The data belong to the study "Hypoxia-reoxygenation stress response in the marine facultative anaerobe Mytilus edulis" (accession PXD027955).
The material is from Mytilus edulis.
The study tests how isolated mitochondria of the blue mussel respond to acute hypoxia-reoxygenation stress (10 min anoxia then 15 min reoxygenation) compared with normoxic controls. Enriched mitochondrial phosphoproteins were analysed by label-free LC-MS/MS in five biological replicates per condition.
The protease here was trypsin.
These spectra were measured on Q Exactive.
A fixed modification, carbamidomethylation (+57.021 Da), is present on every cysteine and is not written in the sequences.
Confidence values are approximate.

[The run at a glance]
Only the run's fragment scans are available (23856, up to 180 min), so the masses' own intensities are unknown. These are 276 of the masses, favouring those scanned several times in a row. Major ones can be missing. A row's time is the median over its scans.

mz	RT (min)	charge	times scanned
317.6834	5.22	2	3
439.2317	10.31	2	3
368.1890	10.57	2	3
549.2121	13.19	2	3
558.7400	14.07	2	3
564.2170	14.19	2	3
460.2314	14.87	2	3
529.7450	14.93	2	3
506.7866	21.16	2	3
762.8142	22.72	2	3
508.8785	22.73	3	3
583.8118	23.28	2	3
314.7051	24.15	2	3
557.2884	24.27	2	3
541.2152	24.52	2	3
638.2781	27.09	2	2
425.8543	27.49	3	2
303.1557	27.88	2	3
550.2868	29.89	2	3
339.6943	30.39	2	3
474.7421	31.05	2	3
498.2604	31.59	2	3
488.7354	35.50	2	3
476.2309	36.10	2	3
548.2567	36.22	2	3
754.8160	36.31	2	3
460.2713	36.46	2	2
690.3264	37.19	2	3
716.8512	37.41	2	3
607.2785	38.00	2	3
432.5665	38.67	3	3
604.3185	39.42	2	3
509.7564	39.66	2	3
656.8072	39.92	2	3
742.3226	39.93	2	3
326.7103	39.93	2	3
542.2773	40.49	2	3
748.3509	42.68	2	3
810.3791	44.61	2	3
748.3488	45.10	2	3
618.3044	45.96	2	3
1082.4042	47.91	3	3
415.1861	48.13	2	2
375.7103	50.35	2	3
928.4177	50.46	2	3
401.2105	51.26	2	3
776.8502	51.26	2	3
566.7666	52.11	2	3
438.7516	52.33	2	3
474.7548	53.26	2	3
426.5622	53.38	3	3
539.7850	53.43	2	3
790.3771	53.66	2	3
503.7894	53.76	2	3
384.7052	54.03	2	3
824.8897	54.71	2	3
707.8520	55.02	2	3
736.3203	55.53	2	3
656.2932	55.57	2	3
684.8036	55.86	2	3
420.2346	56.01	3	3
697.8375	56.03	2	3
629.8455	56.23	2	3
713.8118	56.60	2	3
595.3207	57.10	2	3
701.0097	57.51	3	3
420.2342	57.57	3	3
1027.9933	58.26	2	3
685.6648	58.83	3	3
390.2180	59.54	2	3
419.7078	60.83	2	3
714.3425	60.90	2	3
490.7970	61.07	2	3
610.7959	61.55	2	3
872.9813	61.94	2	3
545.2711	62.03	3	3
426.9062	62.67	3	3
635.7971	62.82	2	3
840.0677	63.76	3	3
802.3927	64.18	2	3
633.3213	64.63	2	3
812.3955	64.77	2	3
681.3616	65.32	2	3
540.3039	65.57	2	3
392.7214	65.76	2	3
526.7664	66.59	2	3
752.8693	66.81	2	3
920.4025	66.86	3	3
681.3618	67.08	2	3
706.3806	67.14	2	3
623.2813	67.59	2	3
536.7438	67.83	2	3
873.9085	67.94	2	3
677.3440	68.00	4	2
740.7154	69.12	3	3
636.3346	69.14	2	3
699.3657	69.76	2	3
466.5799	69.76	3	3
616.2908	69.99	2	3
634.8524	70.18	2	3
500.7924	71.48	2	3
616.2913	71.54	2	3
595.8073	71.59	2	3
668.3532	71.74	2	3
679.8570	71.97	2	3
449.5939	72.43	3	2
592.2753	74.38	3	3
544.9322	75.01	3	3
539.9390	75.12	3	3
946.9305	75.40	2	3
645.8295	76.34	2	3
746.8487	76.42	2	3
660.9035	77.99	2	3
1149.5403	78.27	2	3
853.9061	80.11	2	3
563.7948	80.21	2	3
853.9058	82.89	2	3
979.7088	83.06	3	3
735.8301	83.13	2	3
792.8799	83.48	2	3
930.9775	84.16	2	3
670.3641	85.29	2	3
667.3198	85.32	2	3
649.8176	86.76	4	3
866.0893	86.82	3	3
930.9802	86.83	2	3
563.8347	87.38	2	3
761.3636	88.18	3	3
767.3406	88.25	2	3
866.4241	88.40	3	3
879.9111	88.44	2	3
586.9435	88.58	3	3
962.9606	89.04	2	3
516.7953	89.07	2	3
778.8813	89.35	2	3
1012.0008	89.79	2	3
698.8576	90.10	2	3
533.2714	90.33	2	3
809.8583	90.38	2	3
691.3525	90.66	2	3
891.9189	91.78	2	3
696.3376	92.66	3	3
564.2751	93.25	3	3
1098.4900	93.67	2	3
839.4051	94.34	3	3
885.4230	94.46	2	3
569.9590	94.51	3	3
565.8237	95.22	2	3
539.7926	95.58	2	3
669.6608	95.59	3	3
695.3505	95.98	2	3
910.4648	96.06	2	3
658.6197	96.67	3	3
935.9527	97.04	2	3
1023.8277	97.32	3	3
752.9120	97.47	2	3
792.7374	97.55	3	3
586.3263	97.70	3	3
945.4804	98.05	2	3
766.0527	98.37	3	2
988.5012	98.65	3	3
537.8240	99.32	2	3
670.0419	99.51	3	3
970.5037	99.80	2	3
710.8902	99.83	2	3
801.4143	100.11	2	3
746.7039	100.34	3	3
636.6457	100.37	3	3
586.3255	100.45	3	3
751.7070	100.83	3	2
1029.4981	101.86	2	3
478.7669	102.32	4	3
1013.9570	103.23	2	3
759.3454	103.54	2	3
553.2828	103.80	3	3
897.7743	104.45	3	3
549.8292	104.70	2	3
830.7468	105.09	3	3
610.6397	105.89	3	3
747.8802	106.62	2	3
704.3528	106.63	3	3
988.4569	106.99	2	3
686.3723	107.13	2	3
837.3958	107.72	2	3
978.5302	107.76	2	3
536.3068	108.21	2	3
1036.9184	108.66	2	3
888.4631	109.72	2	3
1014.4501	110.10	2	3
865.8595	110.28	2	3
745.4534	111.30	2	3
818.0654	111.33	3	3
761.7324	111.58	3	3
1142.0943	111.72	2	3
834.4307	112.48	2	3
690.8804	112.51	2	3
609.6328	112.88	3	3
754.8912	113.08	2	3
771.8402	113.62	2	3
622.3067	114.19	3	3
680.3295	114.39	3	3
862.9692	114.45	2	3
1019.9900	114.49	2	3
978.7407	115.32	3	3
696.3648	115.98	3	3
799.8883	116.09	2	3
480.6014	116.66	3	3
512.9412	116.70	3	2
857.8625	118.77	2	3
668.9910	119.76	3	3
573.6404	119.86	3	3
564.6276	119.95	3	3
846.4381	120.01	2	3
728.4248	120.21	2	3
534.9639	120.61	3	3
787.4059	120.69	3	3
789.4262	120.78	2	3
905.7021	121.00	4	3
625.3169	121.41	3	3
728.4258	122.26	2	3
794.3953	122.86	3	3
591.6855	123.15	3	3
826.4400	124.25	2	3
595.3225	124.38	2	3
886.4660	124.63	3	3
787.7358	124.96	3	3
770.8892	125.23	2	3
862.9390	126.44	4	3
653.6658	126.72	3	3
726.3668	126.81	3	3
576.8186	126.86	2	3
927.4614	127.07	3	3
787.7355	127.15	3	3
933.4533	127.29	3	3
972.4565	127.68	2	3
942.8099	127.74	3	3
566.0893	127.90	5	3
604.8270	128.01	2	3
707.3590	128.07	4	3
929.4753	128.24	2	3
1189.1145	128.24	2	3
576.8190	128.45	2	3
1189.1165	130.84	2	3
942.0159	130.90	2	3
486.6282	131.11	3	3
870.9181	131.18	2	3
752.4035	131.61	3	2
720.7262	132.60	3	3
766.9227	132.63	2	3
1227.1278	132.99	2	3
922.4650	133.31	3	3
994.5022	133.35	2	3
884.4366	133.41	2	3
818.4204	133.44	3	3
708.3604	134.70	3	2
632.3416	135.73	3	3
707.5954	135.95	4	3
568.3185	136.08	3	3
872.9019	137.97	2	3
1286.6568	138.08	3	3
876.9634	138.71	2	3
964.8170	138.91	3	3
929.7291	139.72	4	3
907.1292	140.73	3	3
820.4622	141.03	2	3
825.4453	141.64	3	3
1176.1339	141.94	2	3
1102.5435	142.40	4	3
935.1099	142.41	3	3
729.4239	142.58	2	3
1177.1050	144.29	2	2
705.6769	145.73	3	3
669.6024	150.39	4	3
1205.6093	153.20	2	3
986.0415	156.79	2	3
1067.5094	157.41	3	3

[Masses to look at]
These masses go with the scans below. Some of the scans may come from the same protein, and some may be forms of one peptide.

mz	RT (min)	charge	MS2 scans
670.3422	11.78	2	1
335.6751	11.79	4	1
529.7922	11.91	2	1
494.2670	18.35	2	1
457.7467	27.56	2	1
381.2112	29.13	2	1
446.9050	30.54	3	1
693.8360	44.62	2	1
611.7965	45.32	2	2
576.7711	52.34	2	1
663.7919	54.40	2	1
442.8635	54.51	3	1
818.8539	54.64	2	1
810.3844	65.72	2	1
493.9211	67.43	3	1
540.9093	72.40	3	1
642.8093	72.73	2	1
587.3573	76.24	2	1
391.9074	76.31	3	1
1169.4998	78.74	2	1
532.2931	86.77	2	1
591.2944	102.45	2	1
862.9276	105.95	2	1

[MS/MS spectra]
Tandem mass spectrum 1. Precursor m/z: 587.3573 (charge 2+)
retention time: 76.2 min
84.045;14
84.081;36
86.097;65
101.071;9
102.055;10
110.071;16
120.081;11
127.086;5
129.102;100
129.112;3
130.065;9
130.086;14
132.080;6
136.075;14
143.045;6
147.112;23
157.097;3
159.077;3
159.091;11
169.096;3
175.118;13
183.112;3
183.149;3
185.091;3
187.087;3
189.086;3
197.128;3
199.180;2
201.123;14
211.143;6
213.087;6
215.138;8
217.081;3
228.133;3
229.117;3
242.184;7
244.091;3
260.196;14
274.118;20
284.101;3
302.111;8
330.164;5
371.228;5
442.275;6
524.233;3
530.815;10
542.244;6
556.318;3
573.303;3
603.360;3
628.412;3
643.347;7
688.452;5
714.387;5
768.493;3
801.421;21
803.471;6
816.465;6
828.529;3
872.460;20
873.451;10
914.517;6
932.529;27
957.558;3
Explained peaks:
147.11	y1 +K
260.20	y2 +L
688.45	y6
932.53	y8 +ED
530.82	y9^2 +K
242.18	b2 +LK
371.23	b3 +E
914.52	b8
129.10	y1-H2O
130.09	y1-NH3
330.16	int. DLT
84.05	E-H2O immonium
84.08	K-NH3 immonium
86.10	L/I immonium
102.06	E immonium
Likeliest peptide: LKEDLTTILK
Estimated probability: 0.99
Close rivals: nothing close

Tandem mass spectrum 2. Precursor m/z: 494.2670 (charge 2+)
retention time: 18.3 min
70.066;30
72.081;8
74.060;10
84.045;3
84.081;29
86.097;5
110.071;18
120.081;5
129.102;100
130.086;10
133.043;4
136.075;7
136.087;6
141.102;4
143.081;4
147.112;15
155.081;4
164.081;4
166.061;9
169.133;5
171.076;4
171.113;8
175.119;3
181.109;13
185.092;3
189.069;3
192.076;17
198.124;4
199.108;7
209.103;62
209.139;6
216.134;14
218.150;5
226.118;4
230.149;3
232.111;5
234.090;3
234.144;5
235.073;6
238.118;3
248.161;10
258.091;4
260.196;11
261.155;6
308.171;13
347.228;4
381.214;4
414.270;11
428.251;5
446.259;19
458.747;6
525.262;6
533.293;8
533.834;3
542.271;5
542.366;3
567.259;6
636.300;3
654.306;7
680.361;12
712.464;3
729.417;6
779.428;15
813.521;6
Explained peaks:
147.11	y1 +K
248.16	y2 +T
446.26	y4 +PT
533.29	y5 +S
680.36	y6 +F
779.43	y7 +V
458.75	y8^2 +H
209.10	b2 +AH
308.17	b3 +V
542.27	b5 +FS
129.10	y1-H2O
130.09	y1-NH3
230.15	y2-H2O
428.25	y4-H2O
381.21	y7-H2O^2
181.11	a2
171.11	int. PT-CO
185.09	int. SP
199.11	int. PT
70.07	P immonium
72.08	V immonium
74.06	T immonium
84.08	K-NH3 immonium
110.07	H immonium
120.08	F immonium
Likeliest peptide: AHVFSPTTK
Estimated probability: 0.99
Close rivals: nothing close

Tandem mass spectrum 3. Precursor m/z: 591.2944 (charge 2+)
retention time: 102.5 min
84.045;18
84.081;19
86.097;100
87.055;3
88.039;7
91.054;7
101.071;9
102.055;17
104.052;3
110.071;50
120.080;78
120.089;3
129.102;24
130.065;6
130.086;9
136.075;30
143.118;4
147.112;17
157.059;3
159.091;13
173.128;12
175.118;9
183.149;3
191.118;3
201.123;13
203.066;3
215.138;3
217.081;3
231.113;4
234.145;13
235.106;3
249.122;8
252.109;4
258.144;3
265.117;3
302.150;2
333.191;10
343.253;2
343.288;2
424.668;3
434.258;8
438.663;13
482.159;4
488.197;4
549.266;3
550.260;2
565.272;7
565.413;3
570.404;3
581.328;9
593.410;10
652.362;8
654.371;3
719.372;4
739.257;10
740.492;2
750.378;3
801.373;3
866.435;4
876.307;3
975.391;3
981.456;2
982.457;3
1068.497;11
Explained peaks:
147.11	y1 +K
333.19	y2 +W
549.27	y4 +SE
719.37	y6 +GL
866.44	y7 +F
981.46	y8 +D
1068.50	y9 +S
201.12	b2 +IS
129.10	y1-H2O
130.09	y1-NH3
173.13	a2
203.07	int. SD
217.08	int. SE
258.14	int. GLS
84.05	E-H2O immonium
84.08	K-NH3 immonium
86.10	L/I immonium
88.04	D immonium
102.06	E immonium
120.08	F immonium
159.09	W immonium
982.46	y8 iso1
Likeliest peptide: ISDFGLSEWK
Estimated probability: 0.99
Close rivals: nothing close

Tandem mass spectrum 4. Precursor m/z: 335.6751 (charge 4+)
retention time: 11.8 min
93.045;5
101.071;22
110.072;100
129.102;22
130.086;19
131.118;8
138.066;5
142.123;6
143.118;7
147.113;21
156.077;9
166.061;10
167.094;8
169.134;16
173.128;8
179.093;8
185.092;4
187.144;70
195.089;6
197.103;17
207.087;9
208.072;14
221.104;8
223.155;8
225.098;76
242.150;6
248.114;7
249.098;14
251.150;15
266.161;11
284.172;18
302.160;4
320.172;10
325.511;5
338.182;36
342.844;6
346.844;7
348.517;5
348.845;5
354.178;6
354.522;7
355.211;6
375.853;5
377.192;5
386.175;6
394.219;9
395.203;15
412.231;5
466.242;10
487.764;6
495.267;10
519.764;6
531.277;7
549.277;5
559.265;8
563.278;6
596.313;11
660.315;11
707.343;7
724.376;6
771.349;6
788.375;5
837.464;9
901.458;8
Explained peaks:
147.11	y1 +K
284.17	y2 +H
412.23	y3 +Q
559.27	y4 +M[Oxidation]
660.32	y5 +T
788.38	y6 +Q
901.46	y7 +L
519.76	y8^2 +H
346.84	y8^3
563.28	y9^2 +S
375.85	y9^3
129.10	y1-H2O
130.09	y1-NH3
266.16	y2-H2O
394.22	y3-H2O
395.20	y3-NH3
495.27	y4-CH4SO
596.31	y5-CH4SO
724.38	y6-CH4SO
771.35	y6-NH3
386.18	y6-NH3^2
837.46	y7-CH4SO
487.76	y8-CH4SO^2
531.28	y9-CH4SO^2
187.14	a2
320.17	int. LSH-H2O
338.18	int. LSH
466.24	int. SHLQ
101.07	Q immonium
110.07	H immonium
Likeliest peptide: TLSHLQTM[Oxidation]QHK
Estimated probability: 0.99
Close rivals: nothing close

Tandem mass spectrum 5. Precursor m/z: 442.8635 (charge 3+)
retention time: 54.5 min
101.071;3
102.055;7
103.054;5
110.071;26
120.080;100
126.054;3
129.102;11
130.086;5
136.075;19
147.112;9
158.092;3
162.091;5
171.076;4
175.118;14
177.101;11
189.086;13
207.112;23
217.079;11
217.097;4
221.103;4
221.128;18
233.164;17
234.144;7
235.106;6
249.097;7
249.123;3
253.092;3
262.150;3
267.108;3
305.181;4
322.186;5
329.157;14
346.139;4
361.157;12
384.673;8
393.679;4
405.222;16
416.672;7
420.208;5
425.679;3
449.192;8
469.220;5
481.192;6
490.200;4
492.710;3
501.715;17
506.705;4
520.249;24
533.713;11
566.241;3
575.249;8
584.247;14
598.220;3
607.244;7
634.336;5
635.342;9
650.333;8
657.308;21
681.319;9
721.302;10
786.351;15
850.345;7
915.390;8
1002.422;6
Explained peaks:
175.12	y1 +R
322.19	y2 +F
469.22	y3 +M[Oxidation]
584.25	y4 +D
721.30	y5 +H
361.16	y5^2
850.35	y6 +E
425.68	y6^2
490.20	y7^2 +E
533.71	y8^2 +S
607.24	y9^2 +F
158.09	y1-NH3
405.22	y3-CH4SO
520.25	y4-CH4SO
566.24	y4-H2O
657.31	y5-CH4SO
329.16	y5-CH4SO^2
786.35	y6-CH4SO
393.68	y6-CH4SO^2
416.67	y6-H2O^2
915.39	y7-CH4SO
481.19	y7-H2O^2
1002.42	y8-CH4SO
501.72	y8-CH4SO^2
575.25	y9-CH4SO^2
233.16	a2
102.06	E immonium
110.07	H immonium
120.08	F immonium
Likeliest peptide: IFSEEHDM[Oxidation]FR
Estimated probability: 0.99
Close rivals: nothing close

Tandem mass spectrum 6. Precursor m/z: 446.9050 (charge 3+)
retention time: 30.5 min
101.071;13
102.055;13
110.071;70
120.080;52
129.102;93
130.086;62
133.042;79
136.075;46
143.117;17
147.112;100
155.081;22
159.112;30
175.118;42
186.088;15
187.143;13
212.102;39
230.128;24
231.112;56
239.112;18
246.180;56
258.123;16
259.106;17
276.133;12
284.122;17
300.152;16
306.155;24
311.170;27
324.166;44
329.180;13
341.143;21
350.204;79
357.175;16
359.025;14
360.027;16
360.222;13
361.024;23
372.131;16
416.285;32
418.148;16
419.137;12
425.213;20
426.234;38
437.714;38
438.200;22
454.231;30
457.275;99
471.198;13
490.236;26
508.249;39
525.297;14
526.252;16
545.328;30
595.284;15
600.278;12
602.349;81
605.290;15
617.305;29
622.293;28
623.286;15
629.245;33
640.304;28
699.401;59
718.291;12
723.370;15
Explained peaks:
147.11	y1 +K
246.18	y2 +V
416.29	y4 +GI
545.33	y5 +E
602.35	y6 +G
699.40	y7 +P
350.20	y7^2
324.17	b3 +SVH
425.21	b4 +T
640.30	b6 +TN
129.10	y1-H2O
130.09	y1-NH3
306.16	b3-H2O
508.25	b5-H2O
622.29	b6-H2O
159.11	a2
155.08	int. PG
212.10	int. NP
239.11	int. HT
284.12	int. PGE
300.15	int. EGI
341.14	int. PGEG
357.18	int. GEGI
454.23	int. PGEGI
102.06	E immonium
110.07	H immonium
Likeliest peptide: SVHTTNPGEGIVK
Estimated probability: 0.99
Close rivals: nothing close

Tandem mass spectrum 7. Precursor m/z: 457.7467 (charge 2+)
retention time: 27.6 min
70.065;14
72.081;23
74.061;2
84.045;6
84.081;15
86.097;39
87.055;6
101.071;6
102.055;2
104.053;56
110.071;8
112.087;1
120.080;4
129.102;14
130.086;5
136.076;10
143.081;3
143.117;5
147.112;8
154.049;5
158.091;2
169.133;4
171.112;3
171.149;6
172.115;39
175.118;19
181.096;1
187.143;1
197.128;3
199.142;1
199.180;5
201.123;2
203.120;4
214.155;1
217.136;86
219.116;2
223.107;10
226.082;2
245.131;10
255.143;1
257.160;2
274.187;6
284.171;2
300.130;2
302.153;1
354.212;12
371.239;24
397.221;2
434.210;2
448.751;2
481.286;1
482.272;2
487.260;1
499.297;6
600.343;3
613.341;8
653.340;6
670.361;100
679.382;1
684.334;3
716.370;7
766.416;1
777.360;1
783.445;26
Explained peaks:
175.12	y1 +R
274.19	y2 +V
371.24	y3 +P
499.30	y4 +Q
613.34	y5 +N
670.36	y6 +G
783.45	y7 +L
245.13	b2 +ML
302.15	b3 +G
158.09	y1-NH3
257.16	y2-NH3
354.21	y3-NH3
481.29	y4-H2O
482.27	y4-NH3
653.34	y6-NH3
766.42	y7-NH3
217.14	a2
143.12	int. LG-CO
169.13	int. PV-CO
171.11	int. LG
197.13	int. PV
300.13	int. GNQ
70.07	P immonium
72.08	V immonium
84.05	Q-NH3 immonium
86.10	L/I immonium
87.06	N immonium
101.07	Q immonium
104.05	M immonium
112.09	R-NH3 immonium
Likeliest peptide: MLGNQPVR
Estimated probability: 0.99
Close rivals: nothing close

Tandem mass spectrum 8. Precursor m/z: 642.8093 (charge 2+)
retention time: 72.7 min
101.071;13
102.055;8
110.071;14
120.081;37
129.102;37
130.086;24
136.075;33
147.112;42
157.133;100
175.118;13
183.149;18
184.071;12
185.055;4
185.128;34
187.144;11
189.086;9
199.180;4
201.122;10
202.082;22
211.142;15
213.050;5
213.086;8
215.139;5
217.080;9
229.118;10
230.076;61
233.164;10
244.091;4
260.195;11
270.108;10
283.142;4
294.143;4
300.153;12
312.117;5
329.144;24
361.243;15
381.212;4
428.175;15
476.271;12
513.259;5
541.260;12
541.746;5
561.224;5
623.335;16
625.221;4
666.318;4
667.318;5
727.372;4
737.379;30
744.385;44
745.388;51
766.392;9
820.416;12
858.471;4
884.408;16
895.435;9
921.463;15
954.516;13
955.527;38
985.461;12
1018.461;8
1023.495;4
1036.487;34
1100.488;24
Explained peaks:
147.11	y1 +K
260.20	y2 +I
361.24	y3 +T
476.27	y4 +D
623.34	y5 +F
737.38	y6 +N
884.41	y7 +M[Oxidation]
985.46	y8 +T
1100.49	y9 +D
185.13	b2 +AL
300.15	b3 +D
129.10	y1-H2O
130.09	y1-NH3
820.42	y7-CH4SO
921.46	y8-CH4SO
1036.49	y9-CH4SO
541.75	y9-H2O^2
157.13	a2
120.08	F immonium
Likeliest peptide: ALDTM[Oxidation]NFDTIK
Estimated probability: 0.99
Close rivals: nothing close

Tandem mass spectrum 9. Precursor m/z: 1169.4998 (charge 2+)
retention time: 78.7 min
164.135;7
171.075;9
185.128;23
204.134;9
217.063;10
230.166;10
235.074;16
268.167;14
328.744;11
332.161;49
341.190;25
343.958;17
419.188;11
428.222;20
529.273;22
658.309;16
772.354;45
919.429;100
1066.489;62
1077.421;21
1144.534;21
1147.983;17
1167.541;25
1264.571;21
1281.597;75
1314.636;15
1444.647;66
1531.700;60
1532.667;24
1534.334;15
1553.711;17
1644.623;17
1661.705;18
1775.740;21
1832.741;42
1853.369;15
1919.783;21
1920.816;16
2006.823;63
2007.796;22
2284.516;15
Explained peaks:
204.13	y2 +GK
341.19	y3 +H
428.22	y4 +S
529.27	y5 +T
658.31	y6 +E
772.35	y7 +N
919.43	y8 +F
1066.49	y9 +F
1167.54	y10 +T
1281.60	y11 +N
1444.65	y12 +Y
1531.70	y13 +S
1775.74	y15 +DE
1832.74	y16 +G
1919.78	y17 +S
2006.82	y18 +S
1077.42	y19^2 +M[Oxidation]
185.13	b2 +AI
332.16	b3 +M[Oxidation]
419.19	b4 +S
1264.57	y11-NH3
217.06	int. M[Oxidation]S-H2O
235.07	int. M[Oxidation]S
Likeliest peptide: AIM[Oxidation]SSGDESYNTFFNETSHGK
Estimated probability: 0.99
Close rivals: nothing close

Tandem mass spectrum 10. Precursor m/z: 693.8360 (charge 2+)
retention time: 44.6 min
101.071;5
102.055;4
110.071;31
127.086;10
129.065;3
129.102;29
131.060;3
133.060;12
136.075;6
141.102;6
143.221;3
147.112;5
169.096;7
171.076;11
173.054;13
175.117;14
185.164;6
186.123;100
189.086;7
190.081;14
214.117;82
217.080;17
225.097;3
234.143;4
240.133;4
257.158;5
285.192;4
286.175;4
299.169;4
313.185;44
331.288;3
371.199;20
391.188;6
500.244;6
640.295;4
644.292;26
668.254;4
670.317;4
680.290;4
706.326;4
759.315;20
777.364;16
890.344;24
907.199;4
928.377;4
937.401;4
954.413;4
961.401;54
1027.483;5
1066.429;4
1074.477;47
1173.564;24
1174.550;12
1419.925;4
Explained peaks:
147.11	y1 +K
234.14	y2 +S
371.20	y3 +H
500.24	y4 +E
644.29	y6 +GS
759.32	y7 +D
961.40	y9 +AM
1074.48	y10 +I
1173.56	y11 +V
214.12	b2 +NV
313.19	b3 +V
129.10	y1-H2O
186.12	a2
285.19	a3
173.05	int. DG
189.09	int. SE-CO
217.08	int. SE
225.10	int. HS
102.06	E immonium
110.07	H immonium
Likeliest peptide: NVVIAMDGSEHSK
Estimated probability: 0.99
Close rivals: nothing close

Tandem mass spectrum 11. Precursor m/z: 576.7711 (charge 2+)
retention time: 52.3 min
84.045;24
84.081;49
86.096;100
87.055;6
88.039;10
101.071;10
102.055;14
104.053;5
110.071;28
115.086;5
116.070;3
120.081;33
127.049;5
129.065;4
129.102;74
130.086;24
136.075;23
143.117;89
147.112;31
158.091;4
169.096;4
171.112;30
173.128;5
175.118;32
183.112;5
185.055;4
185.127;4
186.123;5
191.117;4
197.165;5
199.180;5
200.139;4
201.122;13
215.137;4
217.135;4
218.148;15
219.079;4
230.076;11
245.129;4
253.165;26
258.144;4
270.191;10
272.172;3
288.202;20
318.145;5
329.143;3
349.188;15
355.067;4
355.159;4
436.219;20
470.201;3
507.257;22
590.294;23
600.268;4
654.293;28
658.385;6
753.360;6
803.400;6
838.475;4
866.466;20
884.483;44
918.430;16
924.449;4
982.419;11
Explained peaks:
147.11	y1 +K
218.15	y2 +A
349.19	y3 +M
436.22	y4 +S
507.26	y5 +A
654.29	y6 +M[Oxidation]
753.36	y7 +V
982.42	y9 +DN
171.11	b2 +GL
129.10	y1-H2O
130.09	y1-NH3
200.14	y2-H2O
201.12	y2-NH3
245.13	y5-H2O^2
590.29	y6-CH4SO
803.40	y8-CH4SO
918.43	y9-CH4SO
143.12	a2
258.14	a3
219.08	int. M[Oxidation]A
230.08	int. DN
318.15	int. VM[Oxidation]A
329.14	int. DNV
84.08	K-NH3 immonium
86.10	L/I immonium
87.06	N immonium
88.04	D immonium
104.05	M immonium
Likeliest peptide: GLDNVM[Oxidation]ASMAK
Estimated probability: 0.99
Close rivals: nothing close

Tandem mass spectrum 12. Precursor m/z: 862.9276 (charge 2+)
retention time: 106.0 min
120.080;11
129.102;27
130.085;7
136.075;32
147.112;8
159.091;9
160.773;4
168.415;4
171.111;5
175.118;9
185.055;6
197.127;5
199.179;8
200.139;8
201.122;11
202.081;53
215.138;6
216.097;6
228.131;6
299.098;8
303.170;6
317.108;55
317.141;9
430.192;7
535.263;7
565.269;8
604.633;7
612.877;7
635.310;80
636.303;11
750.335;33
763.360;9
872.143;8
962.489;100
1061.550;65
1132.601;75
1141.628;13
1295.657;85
Explained peaks:
175.12	y1 +R
635.31	y7
750.34	y8 +D
962.49	y10 +VL
1061.55	y11 +V
1132.60	y12 +A
1295.66	y13 +Y
202.08	b2 +NS
317.11	b3 +D
430.19	b4 +I
763.36	b7 +YAV
185.06	b2-NH3
299.10	b3-H2O
171.11	int. AV
216.10	int. AGS
136.08	Y immonium
Likeliest peptide: NSDIYAVVLDAGSTGSR
Estimated probability: 0.99
Close rivals: nothing close

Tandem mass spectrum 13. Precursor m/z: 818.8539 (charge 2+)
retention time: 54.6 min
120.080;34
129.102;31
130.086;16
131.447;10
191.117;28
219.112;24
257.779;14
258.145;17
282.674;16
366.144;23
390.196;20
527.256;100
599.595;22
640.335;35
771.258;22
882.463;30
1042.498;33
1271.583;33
Explained peaks:
390.20	y3 +NEK
527.26	y4 +H
640.34	y5 +I
882.46	y7 +LE
1042.50	y8 +C
1271.58	y10 +DN
219.11	b2 +AF
366.14	b3 +M[Oxidation]
129.10	y1-H2O
130.09	y1-NH3
258.15	y2-H2O
191.12	a2
120.08	F immonium
Likeliest peptide: AFM[Oxidation]DNCLEIHNEK
Estimated probability: 0.90
Close rivals: nothing close

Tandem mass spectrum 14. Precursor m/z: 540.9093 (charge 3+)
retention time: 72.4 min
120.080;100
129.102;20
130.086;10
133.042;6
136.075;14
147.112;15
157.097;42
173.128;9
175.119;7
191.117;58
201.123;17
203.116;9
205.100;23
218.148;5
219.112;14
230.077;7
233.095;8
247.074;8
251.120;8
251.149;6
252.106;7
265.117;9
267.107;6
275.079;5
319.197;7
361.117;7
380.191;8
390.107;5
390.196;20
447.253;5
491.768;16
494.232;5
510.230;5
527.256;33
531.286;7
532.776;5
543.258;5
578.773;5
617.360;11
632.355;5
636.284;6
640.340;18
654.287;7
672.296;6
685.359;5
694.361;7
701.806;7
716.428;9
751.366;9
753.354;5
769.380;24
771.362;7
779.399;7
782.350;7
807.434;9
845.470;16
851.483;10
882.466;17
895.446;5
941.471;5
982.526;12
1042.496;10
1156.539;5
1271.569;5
Against scan 13, this peptide measures about 15.99 Da lighter. Recurring here: that scan's b2, y3, y4, y5, y7, y8 and y10.
Explained peaks:
147.11	y1 +K
390.20	y3 +NE
527.26	y4 +H
640.34	y5 +I
769.38	y6 +E
882.47	y7 +L
1042.50	y8 +C
1156.54	y9 +N
578.77	y9^2
1271.57	y10 +D
636.28	y10^2
701.81	y11^2 +M
219.11	b2 +AF
129.10	y1-H2O
130.09	y1-NH3
510.23	y4-NH3
751.37	y6-H2O
191.12	a2
230.08	int. DN
247.07	int. MD
251.15	int. IH
275.08	int. NC
361.12	int. MDN
380.19	int. EIH
390.11	int. DNC
494.23	int. EIHN
120.08	F immonium
133.04	C(cam) immonium
Likeliest peptide: AFMDNCLEIHNEK
Estimated probability: 0.99
Close rivals: nothing close

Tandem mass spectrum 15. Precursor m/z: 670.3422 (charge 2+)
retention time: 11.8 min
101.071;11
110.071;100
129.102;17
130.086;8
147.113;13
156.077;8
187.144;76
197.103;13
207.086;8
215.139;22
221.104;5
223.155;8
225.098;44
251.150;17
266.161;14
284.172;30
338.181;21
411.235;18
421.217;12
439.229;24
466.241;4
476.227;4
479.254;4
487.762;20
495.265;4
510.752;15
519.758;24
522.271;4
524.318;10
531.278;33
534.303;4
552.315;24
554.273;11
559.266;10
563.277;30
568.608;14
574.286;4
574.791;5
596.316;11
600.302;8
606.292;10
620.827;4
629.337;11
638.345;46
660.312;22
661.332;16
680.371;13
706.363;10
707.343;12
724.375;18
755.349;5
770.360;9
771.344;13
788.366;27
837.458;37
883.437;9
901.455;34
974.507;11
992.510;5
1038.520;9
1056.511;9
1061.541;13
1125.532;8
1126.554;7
The same neutral mass as scan 4, at another charge and at about the same time. The peaks in common include scan 4's y1, y2, y4, y5, y6, y7, y8^2 and y9^2.
Explained peaks:
147.11	y1 +K
284.17	y2 +H
559.27	y4 +M[Oxidation]Q
660.31	y5 +T
788.37	y6 +Q
901.46	y7 +L
1038.52	y8 +H
519.76	y8^2
1125.53	y9 +S
563.28	y9^2
215.14	b2 +TL
439.23	b4 +SH
552.32	b5 +L
680.37	b6 +Q
1056.51	b9 +TM[Oxidation]Q
129.10	y1-H2O
130.09	y1-NH3
266.16	y2-H2O
495.27	y4-CH4SO
596.32	y5-CH4SO
724.38	y6-CH4SO
770.36	y6-H2O
771.34	y6-NH3
837.46	y7-CH4SO
883.44	y7-H2O
487.76	y8-CH4SO^2
510.75	y8-H2O^2
1061.54	y9-CH4SO
531.28	y9-CH4SO^2
554.27	y9-H2O^2
421.22	b4-H2O
534.30	b5-H2O
992.51	b9-CH4SO
187.14	a2
411.24	a4
524.32	a5
638.35	precursor-CH4SO^2
661.33	precursor-H2O^2
197.10	int. SH-CO
207.09	int. SH-H2O
223.16	int. HL-CO
225.10	int. SH
251.15	int. HL
338.18	int. LSH
466.24	int. SHLQ
101.07	Q immonium
110.07	H immonium
Likeliest peptide: TLSHLQTM[Oxidation]QHK
Estimated probability: 0.99
Close rivals: nothing close

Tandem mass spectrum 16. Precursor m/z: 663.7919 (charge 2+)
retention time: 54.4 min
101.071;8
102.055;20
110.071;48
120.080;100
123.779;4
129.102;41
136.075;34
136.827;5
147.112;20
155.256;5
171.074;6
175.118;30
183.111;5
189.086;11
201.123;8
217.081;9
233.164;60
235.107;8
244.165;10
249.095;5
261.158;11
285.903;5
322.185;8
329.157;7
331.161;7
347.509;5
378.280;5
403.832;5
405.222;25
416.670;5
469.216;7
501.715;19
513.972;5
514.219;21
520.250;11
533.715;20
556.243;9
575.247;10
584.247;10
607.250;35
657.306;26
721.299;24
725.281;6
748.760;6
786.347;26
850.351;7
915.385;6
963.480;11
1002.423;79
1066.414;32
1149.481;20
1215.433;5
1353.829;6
Same neutral mass as scan 5, at another charge and at about the same time. Recurring here: scan 5's y1, y2, y3, y4, y5, y6, y8^2 and y9^2.
Explained peaks:
175.12	y1 +R
322.19	y2 +F
469.22	y3 +M[Oxidation]
584.25	y4 +D
721.30	y5 +H
850.35	y6 +E
1066.41	y8 +SE
533.72	y8^2
607.25	y9^2 +F
261.16	b2 +IF
405.22	y3-CH4SO
520.25	y4-CH4SO
657.31	y5-CH4SO
786.35	y6-CH4SO
416.67	y6-H2O^2
915.39	y7-CH4SO
1002.42	y8-CH4SO
501.72	y8-CH4SO^2
575.25	y9-CH4SO^2
233.16	a2
189.09	int. SE-CO
217.08	int. SE
235.11	int. FS
102.06	E immonium
110.07	H immonium
120.08	F immonium
Likeliest peptide: IFSEEHDM[Oxidation]FR
Estimated probability: 0.99
Close rivals: nothing close

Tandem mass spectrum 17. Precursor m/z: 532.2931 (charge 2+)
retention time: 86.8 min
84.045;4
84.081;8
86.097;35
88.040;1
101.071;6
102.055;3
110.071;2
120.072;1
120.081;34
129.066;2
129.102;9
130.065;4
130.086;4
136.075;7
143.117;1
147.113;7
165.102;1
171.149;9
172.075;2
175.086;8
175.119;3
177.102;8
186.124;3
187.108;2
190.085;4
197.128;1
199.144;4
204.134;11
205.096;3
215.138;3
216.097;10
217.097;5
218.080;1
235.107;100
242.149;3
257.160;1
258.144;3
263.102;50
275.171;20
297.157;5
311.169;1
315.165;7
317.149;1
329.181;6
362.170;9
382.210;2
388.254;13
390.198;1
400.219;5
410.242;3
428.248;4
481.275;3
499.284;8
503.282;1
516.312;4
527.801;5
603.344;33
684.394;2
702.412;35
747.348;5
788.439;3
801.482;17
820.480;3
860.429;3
Explained peaks:
147.11	y1 +K
204.13	y2 +G
275.17	y3 +A
388.25	y4 +L
516.31	y5 +Q
603.34	y6 +S
702.41	y7 +V
801.48	y8 +V
263.10	b2 +DF
362.17	b3 +V
129.10	y1-H2O
130.09	y1-NH3
186.12	y2-H2O
187.11	y2-NH3
257.16	y3-H2O
258.14	y3-NH3
499.28	y5-NH3
88.04	a1
235.11	a2
129.07	int. AG
171.15	int. VV-CO
199.14	int. VV
216.10	int. SQ
242.15	int. QL
297.16	int. VSQ-H2O
311.17	int. SQL-H2O
315.17	int. VSQ
329.18	int. SQL
400.22	int. SQLA
428.25	int. VSQL
84.05	Q-NH3 immonium
84.08	K-NH3 immonium
86.10	L/I immonium
101.07	Q immonium
120.08	F immonium
Likeliest peptide: DFVVSQLAGK
Estimated probability: 0.99
Close rivals: nothing close

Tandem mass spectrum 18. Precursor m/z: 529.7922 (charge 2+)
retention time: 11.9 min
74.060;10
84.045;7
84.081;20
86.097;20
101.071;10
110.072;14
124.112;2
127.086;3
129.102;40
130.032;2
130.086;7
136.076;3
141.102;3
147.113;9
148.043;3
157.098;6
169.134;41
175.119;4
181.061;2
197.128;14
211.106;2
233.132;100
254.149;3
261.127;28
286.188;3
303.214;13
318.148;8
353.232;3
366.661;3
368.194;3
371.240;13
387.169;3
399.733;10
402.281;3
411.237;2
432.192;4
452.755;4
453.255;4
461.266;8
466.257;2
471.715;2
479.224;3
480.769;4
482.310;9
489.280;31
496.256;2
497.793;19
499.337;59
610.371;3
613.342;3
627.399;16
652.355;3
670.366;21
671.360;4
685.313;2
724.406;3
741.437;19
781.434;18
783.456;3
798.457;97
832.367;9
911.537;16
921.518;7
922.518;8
Explained peaks:
147.11	y1 +K
303.21	y2 +R
402.28	y3 +V
499.34	y4 +P
627.40	y5 +Q
741.44	y6 +N
798.46	y7 +G
399.73	y7^2
911.54	y8 +L
261.13	b2 +M[Oxidation]L
318.15	b3 +G
432.19	b4 +N
129.10	y1-H2O
130.09	y1-NH3
286.19	y2-NH3
482.31	y4-NH3
610.37	y5-NH3
724.41	y6-NH3
781.43	y7-NH3
197.13	b2-CH4SO
254.15	b3-CH4SO
368.19	b4-CH4SO
233.13	a2
497.79	precursor-CH4SO^2
353.23	int. PVR
84.05	Q-NH3 immonium
84.08	K-NH3 immonium
86.10	L/I immonium
101.07	Q immonium
Likeliest peptide: M[Oxidation]LGNQPVRK
Estimated probability: 0.99
Close rivals: nothing close

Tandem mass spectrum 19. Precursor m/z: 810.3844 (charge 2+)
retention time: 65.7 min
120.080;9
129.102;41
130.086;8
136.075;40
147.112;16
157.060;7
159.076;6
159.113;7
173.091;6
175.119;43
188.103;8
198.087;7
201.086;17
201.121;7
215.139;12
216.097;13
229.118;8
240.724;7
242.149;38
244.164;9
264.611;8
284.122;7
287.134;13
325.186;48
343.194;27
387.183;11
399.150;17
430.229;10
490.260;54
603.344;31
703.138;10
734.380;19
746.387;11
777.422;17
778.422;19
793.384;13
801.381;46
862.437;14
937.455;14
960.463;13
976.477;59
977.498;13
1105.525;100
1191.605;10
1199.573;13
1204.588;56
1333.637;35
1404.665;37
Explained peaks:
175.12	y1 +R
490.26	y4 +SVE
603.34	y5 +I
734.38	y6 +M
862.44	y7 +Q
976.48	y8 +N
1105.53	y9 +E
1204.59	y10 +V
1333.64	y11 +E
1404.67	y12 +A
216.10	b2 +QS
287.13	b3 +A
198.09	b2-H2O
399.15	b4-NH3
188.10	a2
801.38	precursor-H2O^2
159.08	int. SA
173.09	int. AE-CO
201.09	int. AE
201.12	int. IS
229.12	int. EV
387.18	int. SAEV
Likeliest peptide: QSAEVENQMISVER
Estimated probability: 0.99
Close rivals: nothing close

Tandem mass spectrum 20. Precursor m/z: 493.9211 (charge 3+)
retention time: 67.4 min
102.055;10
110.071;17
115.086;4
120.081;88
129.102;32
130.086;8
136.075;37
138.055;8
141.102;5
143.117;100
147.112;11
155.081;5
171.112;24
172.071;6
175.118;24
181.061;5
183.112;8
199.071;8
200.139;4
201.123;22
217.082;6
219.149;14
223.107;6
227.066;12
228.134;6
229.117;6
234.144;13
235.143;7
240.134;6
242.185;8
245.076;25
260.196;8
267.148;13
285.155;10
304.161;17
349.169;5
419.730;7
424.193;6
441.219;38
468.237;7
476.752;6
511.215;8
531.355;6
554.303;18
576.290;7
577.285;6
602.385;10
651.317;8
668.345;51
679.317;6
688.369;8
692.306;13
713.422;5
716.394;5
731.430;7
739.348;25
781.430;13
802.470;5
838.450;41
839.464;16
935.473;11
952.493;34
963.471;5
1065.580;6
Explained peaks:
175.12	y1 +R
304.16	y2 +E
441.22	y3 +H
554.30	y4 +I
668.35	y5 +N
781.43	y6 +L
838.45	y7 +G
419.73	y7^2
952.49	y8 +N
476.75	y8^2
1065.58	y9 +L
171.11	b2 +AV
424.19	y3-NH3
651.32	y5-NH3
935.47	y8-NH3
468.24	y8-NH3^2
143.12	a2
172.07	int. NG
200.14	int. LN-CO
201.12	int. VE-CO
217.08	int. ED-CO
227.07	int. ED-H2O
228.13	int. LN
229.12	int. VE
245.08	int. ED
285.16	int. LNG
102.06	E immonium
110.07	H immonium
Likeliest peptide: AVEDLNGLNIHER
Estimated probability: 0.99
Close rivals: nothing close

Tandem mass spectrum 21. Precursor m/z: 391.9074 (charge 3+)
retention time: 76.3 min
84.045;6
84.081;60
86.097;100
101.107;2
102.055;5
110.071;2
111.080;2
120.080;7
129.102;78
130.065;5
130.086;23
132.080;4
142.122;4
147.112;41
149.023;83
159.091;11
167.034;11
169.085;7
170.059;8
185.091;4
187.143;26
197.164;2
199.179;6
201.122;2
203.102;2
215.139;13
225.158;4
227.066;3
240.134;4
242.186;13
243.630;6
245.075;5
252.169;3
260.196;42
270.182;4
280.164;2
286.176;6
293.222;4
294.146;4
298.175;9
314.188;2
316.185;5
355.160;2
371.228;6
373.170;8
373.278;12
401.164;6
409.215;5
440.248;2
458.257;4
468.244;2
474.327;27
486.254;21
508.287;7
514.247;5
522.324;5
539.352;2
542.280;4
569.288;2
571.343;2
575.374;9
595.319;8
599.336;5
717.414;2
Same neutral mass as scan 1, in a different charge state and at about the same time. Recurring here: that scan's b2, b3, y1 and y2.
Explained peaks:
147.11	y1 +K
260.20	y2 +L
373.28	y3 +I
187.14	y3^2
474.33	y4 +T
575.37	y5 +T
242.19	b2 +LK
371.23	b3 +E
486.25	b4 +D
243.63	b4^2
599.34	b5 +L
129.10	y1-H2O
130.09	y1-NH3
458.26	y8-NH3^2
225.16	b2-NH3
468.24	b4-H2O
571.34	a5
185.09	int. TT-H2O
203.10	int. TT
215.14	int. LT
227.07	int. ED-H2O
245.08	int. ED
298.18	int. LTT-H2O
316.19	int. LTT
355.16	int. KED-H2O
373.17	int. KED
84.05	E-H2O immonium
84.08	K-NH3 immonium
86.10	L/I immonium
101.11	K immonium
102.06	E immonium
Likeliest peptide: LKEDLTTILK
Estimated probability: 0.99
Close rivals: nothing close

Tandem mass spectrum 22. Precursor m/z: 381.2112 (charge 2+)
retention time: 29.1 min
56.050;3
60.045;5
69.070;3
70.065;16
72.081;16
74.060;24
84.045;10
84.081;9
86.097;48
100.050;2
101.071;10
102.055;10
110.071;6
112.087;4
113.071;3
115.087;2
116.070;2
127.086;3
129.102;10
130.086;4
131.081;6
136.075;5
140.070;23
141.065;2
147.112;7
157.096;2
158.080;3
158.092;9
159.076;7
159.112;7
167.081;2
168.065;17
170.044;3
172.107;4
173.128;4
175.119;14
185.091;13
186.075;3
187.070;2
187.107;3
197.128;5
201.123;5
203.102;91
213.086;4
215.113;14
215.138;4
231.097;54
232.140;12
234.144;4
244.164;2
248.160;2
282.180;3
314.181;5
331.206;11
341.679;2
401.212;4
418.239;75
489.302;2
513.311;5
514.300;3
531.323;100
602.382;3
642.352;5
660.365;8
Explained peaks:
175.12	y1 +R
232.14	y2 +G
331.21	y3 +V
418.24	y4 +S
531.32	y5 +I
660.37	y6 +E
231.10	b2 +TE
158.09	y1-NH3
215.11	y2-NH3
314.18	y3-NH3
401.21	y4-NH3
513.31	y5-H2O
514.30	y5-NH3
642.35	y6-H2O
213.09	b2-H2O
74.06	a1
203.10	a2
129.10	int. VG-CO
157.10	int. VG
159.11	int. SV-CO
173.13	int. IS-CO
187.11	int. SV
201.12	int. IS
60.05	S immonium
72.08	V immonium
84.05	E-H2O immonium
86.10	L/I immonium
102.06	E immonium
112.09	R-NH3 immonium
Likeliest peptide: TEISVGR
Estimated probability: 0.99
Close rivals: nothing close

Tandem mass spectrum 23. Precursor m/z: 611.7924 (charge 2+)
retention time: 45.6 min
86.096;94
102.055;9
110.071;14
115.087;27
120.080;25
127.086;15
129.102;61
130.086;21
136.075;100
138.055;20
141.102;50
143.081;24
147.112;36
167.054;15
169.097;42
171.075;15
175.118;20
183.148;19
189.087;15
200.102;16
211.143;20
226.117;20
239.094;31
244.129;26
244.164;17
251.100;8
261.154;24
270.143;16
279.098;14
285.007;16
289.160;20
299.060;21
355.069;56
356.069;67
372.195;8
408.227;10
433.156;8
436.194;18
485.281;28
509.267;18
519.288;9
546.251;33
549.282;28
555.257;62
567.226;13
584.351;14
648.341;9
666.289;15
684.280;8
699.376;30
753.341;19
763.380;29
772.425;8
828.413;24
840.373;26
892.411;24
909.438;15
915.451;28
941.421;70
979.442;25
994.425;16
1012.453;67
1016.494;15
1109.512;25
Explained peaks:
175.12	y1 +R
289.16	y3 +GG
436.19	y4 +M[Oxidation]
549.28	y5 +L
648.34	y6 +V
763.38	y7 +D
892.41	y8 +E
979.44	y9 +S
143.08	b2 +AA
244.13	b3 +T
372.20	y4-CH4SO
485.28	y5-CH4SO
584.35	y6-CH4SO
699.38	y7-CH4SO
828.41	y8-CH4SO
915.45	y9-CH4SO
1016.49	y10-CH4SO
226.12	b3-H2O
115.09	a2
433.16	int. TSED
86.10	L/I immonium
102.06	E immonium
Likeliest peptide: AATSEDVLM[Oxidation]GGR
Estimated probability: 0.99
Close rivals: nothing close
Looks chimeric with: IPATSDETFNK (2+, m/z 611.80): y1 147.11, b2 211.14, y2 261.15, y4 509.27, y6 753.34, y7 840.37, y8 941.42, y9 1012.45

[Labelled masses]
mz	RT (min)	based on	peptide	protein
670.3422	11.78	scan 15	TLSHLQTM[Oxidation]QHK	Long-chain specific acyl-CoA dehydrogenase, mitochondrial (A0A8S3TNH9)
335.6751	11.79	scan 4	TLSHLQTM[Oxidation]QHK	Long-chain specific acyl-CoA dehydrogenase, mitochondrial (A0A8S3TNH9)
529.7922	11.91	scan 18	M[Oxidation]LGNQPVRK	SLC2A13 (A0A8S3UT14)
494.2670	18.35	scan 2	AHVFSPTTK	SFXN5 (A0A8S3Q6Y0)
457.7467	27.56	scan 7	MLGNQPVR	SLC2A13 (A0A8S3UT14)
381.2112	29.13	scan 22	TEISVGR	Long-chain specific acyl-CoA dehydrogenase, mitochondrial (A0A8S3TNH9)
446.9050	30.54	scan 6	SVHTTNPGEGIVK	UspA domain-containing protein (A0A8S3QVS7)
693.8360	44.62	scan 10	NVVIAMDGSEHSK	UspA domain-containing protein (A0A8S3QVS7)
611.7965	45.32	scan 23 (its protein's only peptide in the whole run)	AATSEDVLM[Oxidation]GGR	SLC5A8_12 (A0A8S3Q8V9) (rests on one peptide)
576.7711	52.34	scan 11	GLDNVM[Oxidation]ASMAK	Long-chain specific acyl-CoA dehydrogenase, mitochondrial (A0A8S3TNH9)
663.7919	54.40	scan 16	IFSEEHDM[Oxidation]FR	Long-chain specific acyl-CoA dehydrogenase, mitochondrial (A0A8S3TNH9)
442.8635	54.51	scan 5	IFSEEHDM[Oxidation]FR	Long-chain specific acyl-CoA dehydrogenase, mitochondrial (A0A8S3TNH9)
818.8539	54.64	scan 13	AFM[Oxidation]DNCLEIHNEK	Long-chain specific acyl-CoA dehydrogenase, mitochondrial (A0A8S3TNH9)
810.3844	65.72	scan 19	QSAEVENQMISVER	ABCC4 (A0A8S3TXI7)
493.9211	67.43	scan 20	AVEDLNGLNIHER	Polyadenylate-binding protein (A0A8S3TYX2)
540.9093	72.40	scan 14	AFMDNCLEIHNEK	Long-chain specific acyl-CoA dehydrogenase, mitochondrial (A0A8S3TNH9)
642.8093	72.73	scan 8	ALDTM[Oxidation]NFDTIK	Polyadenylate-binding protein (A0A8S3TYX2)
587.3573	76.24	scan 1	LKEDLTTILK	ELMOD (A0A8S3UUX6)
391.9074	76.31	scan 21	LKEDLTTILK	ELMOD (A0A8S3UUX6)
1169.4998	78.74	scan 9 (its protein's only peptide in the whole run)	AIM[Oxidation]SSGDESYNTFFNETSHGK	TUBA (A0A8S3SH29) (rests on one peptide)
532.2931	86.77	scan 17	DFVVSQLAGK	Large ribosomal subunit protein mL44 (A0A8S3UUI2)
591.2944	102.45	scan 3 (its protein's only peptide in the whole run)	ISDFGLSEWK	Uncharacterized protein (A0A8S3RRP7) (rests on one peptide)
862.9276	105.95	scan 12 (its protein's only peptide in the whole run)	NSDIYAVVLDAGSTGSR	ENTPD5_6 (A0A8S3VJL1) (rests on one peptide)

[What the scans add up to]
- Scans 4, 5, 11, 13, 14, 15, 16 and 22: 5 peptides of Long-chain specific acyl-CoA dehydrogenase, mitochondrial (MEDL_44626, A0A8S3TNH9). These scans cover residues 59-68, 330-340 and 346-376 of its 436 residues.
- Scans 6 and 10: 2 peptides of UspA domain-containing protein (MEDL_14601, A0A8S3QVS7). These scans cover residues 11-23 and 101-113 of its 160 residues.
- Scans 7 and 18: 2 peptides of SLC2A13 (MEDL_59130, A0A8S3UT14). These scans cover residues 260-268 of its 351 residues.
- Scans 8 and 20: 2 peptides of Polyadenylate-binding protein (MEDL_46622, A0A8S3TYX2). These scans cover residues 72-82 and 251-263 of its 647 residues.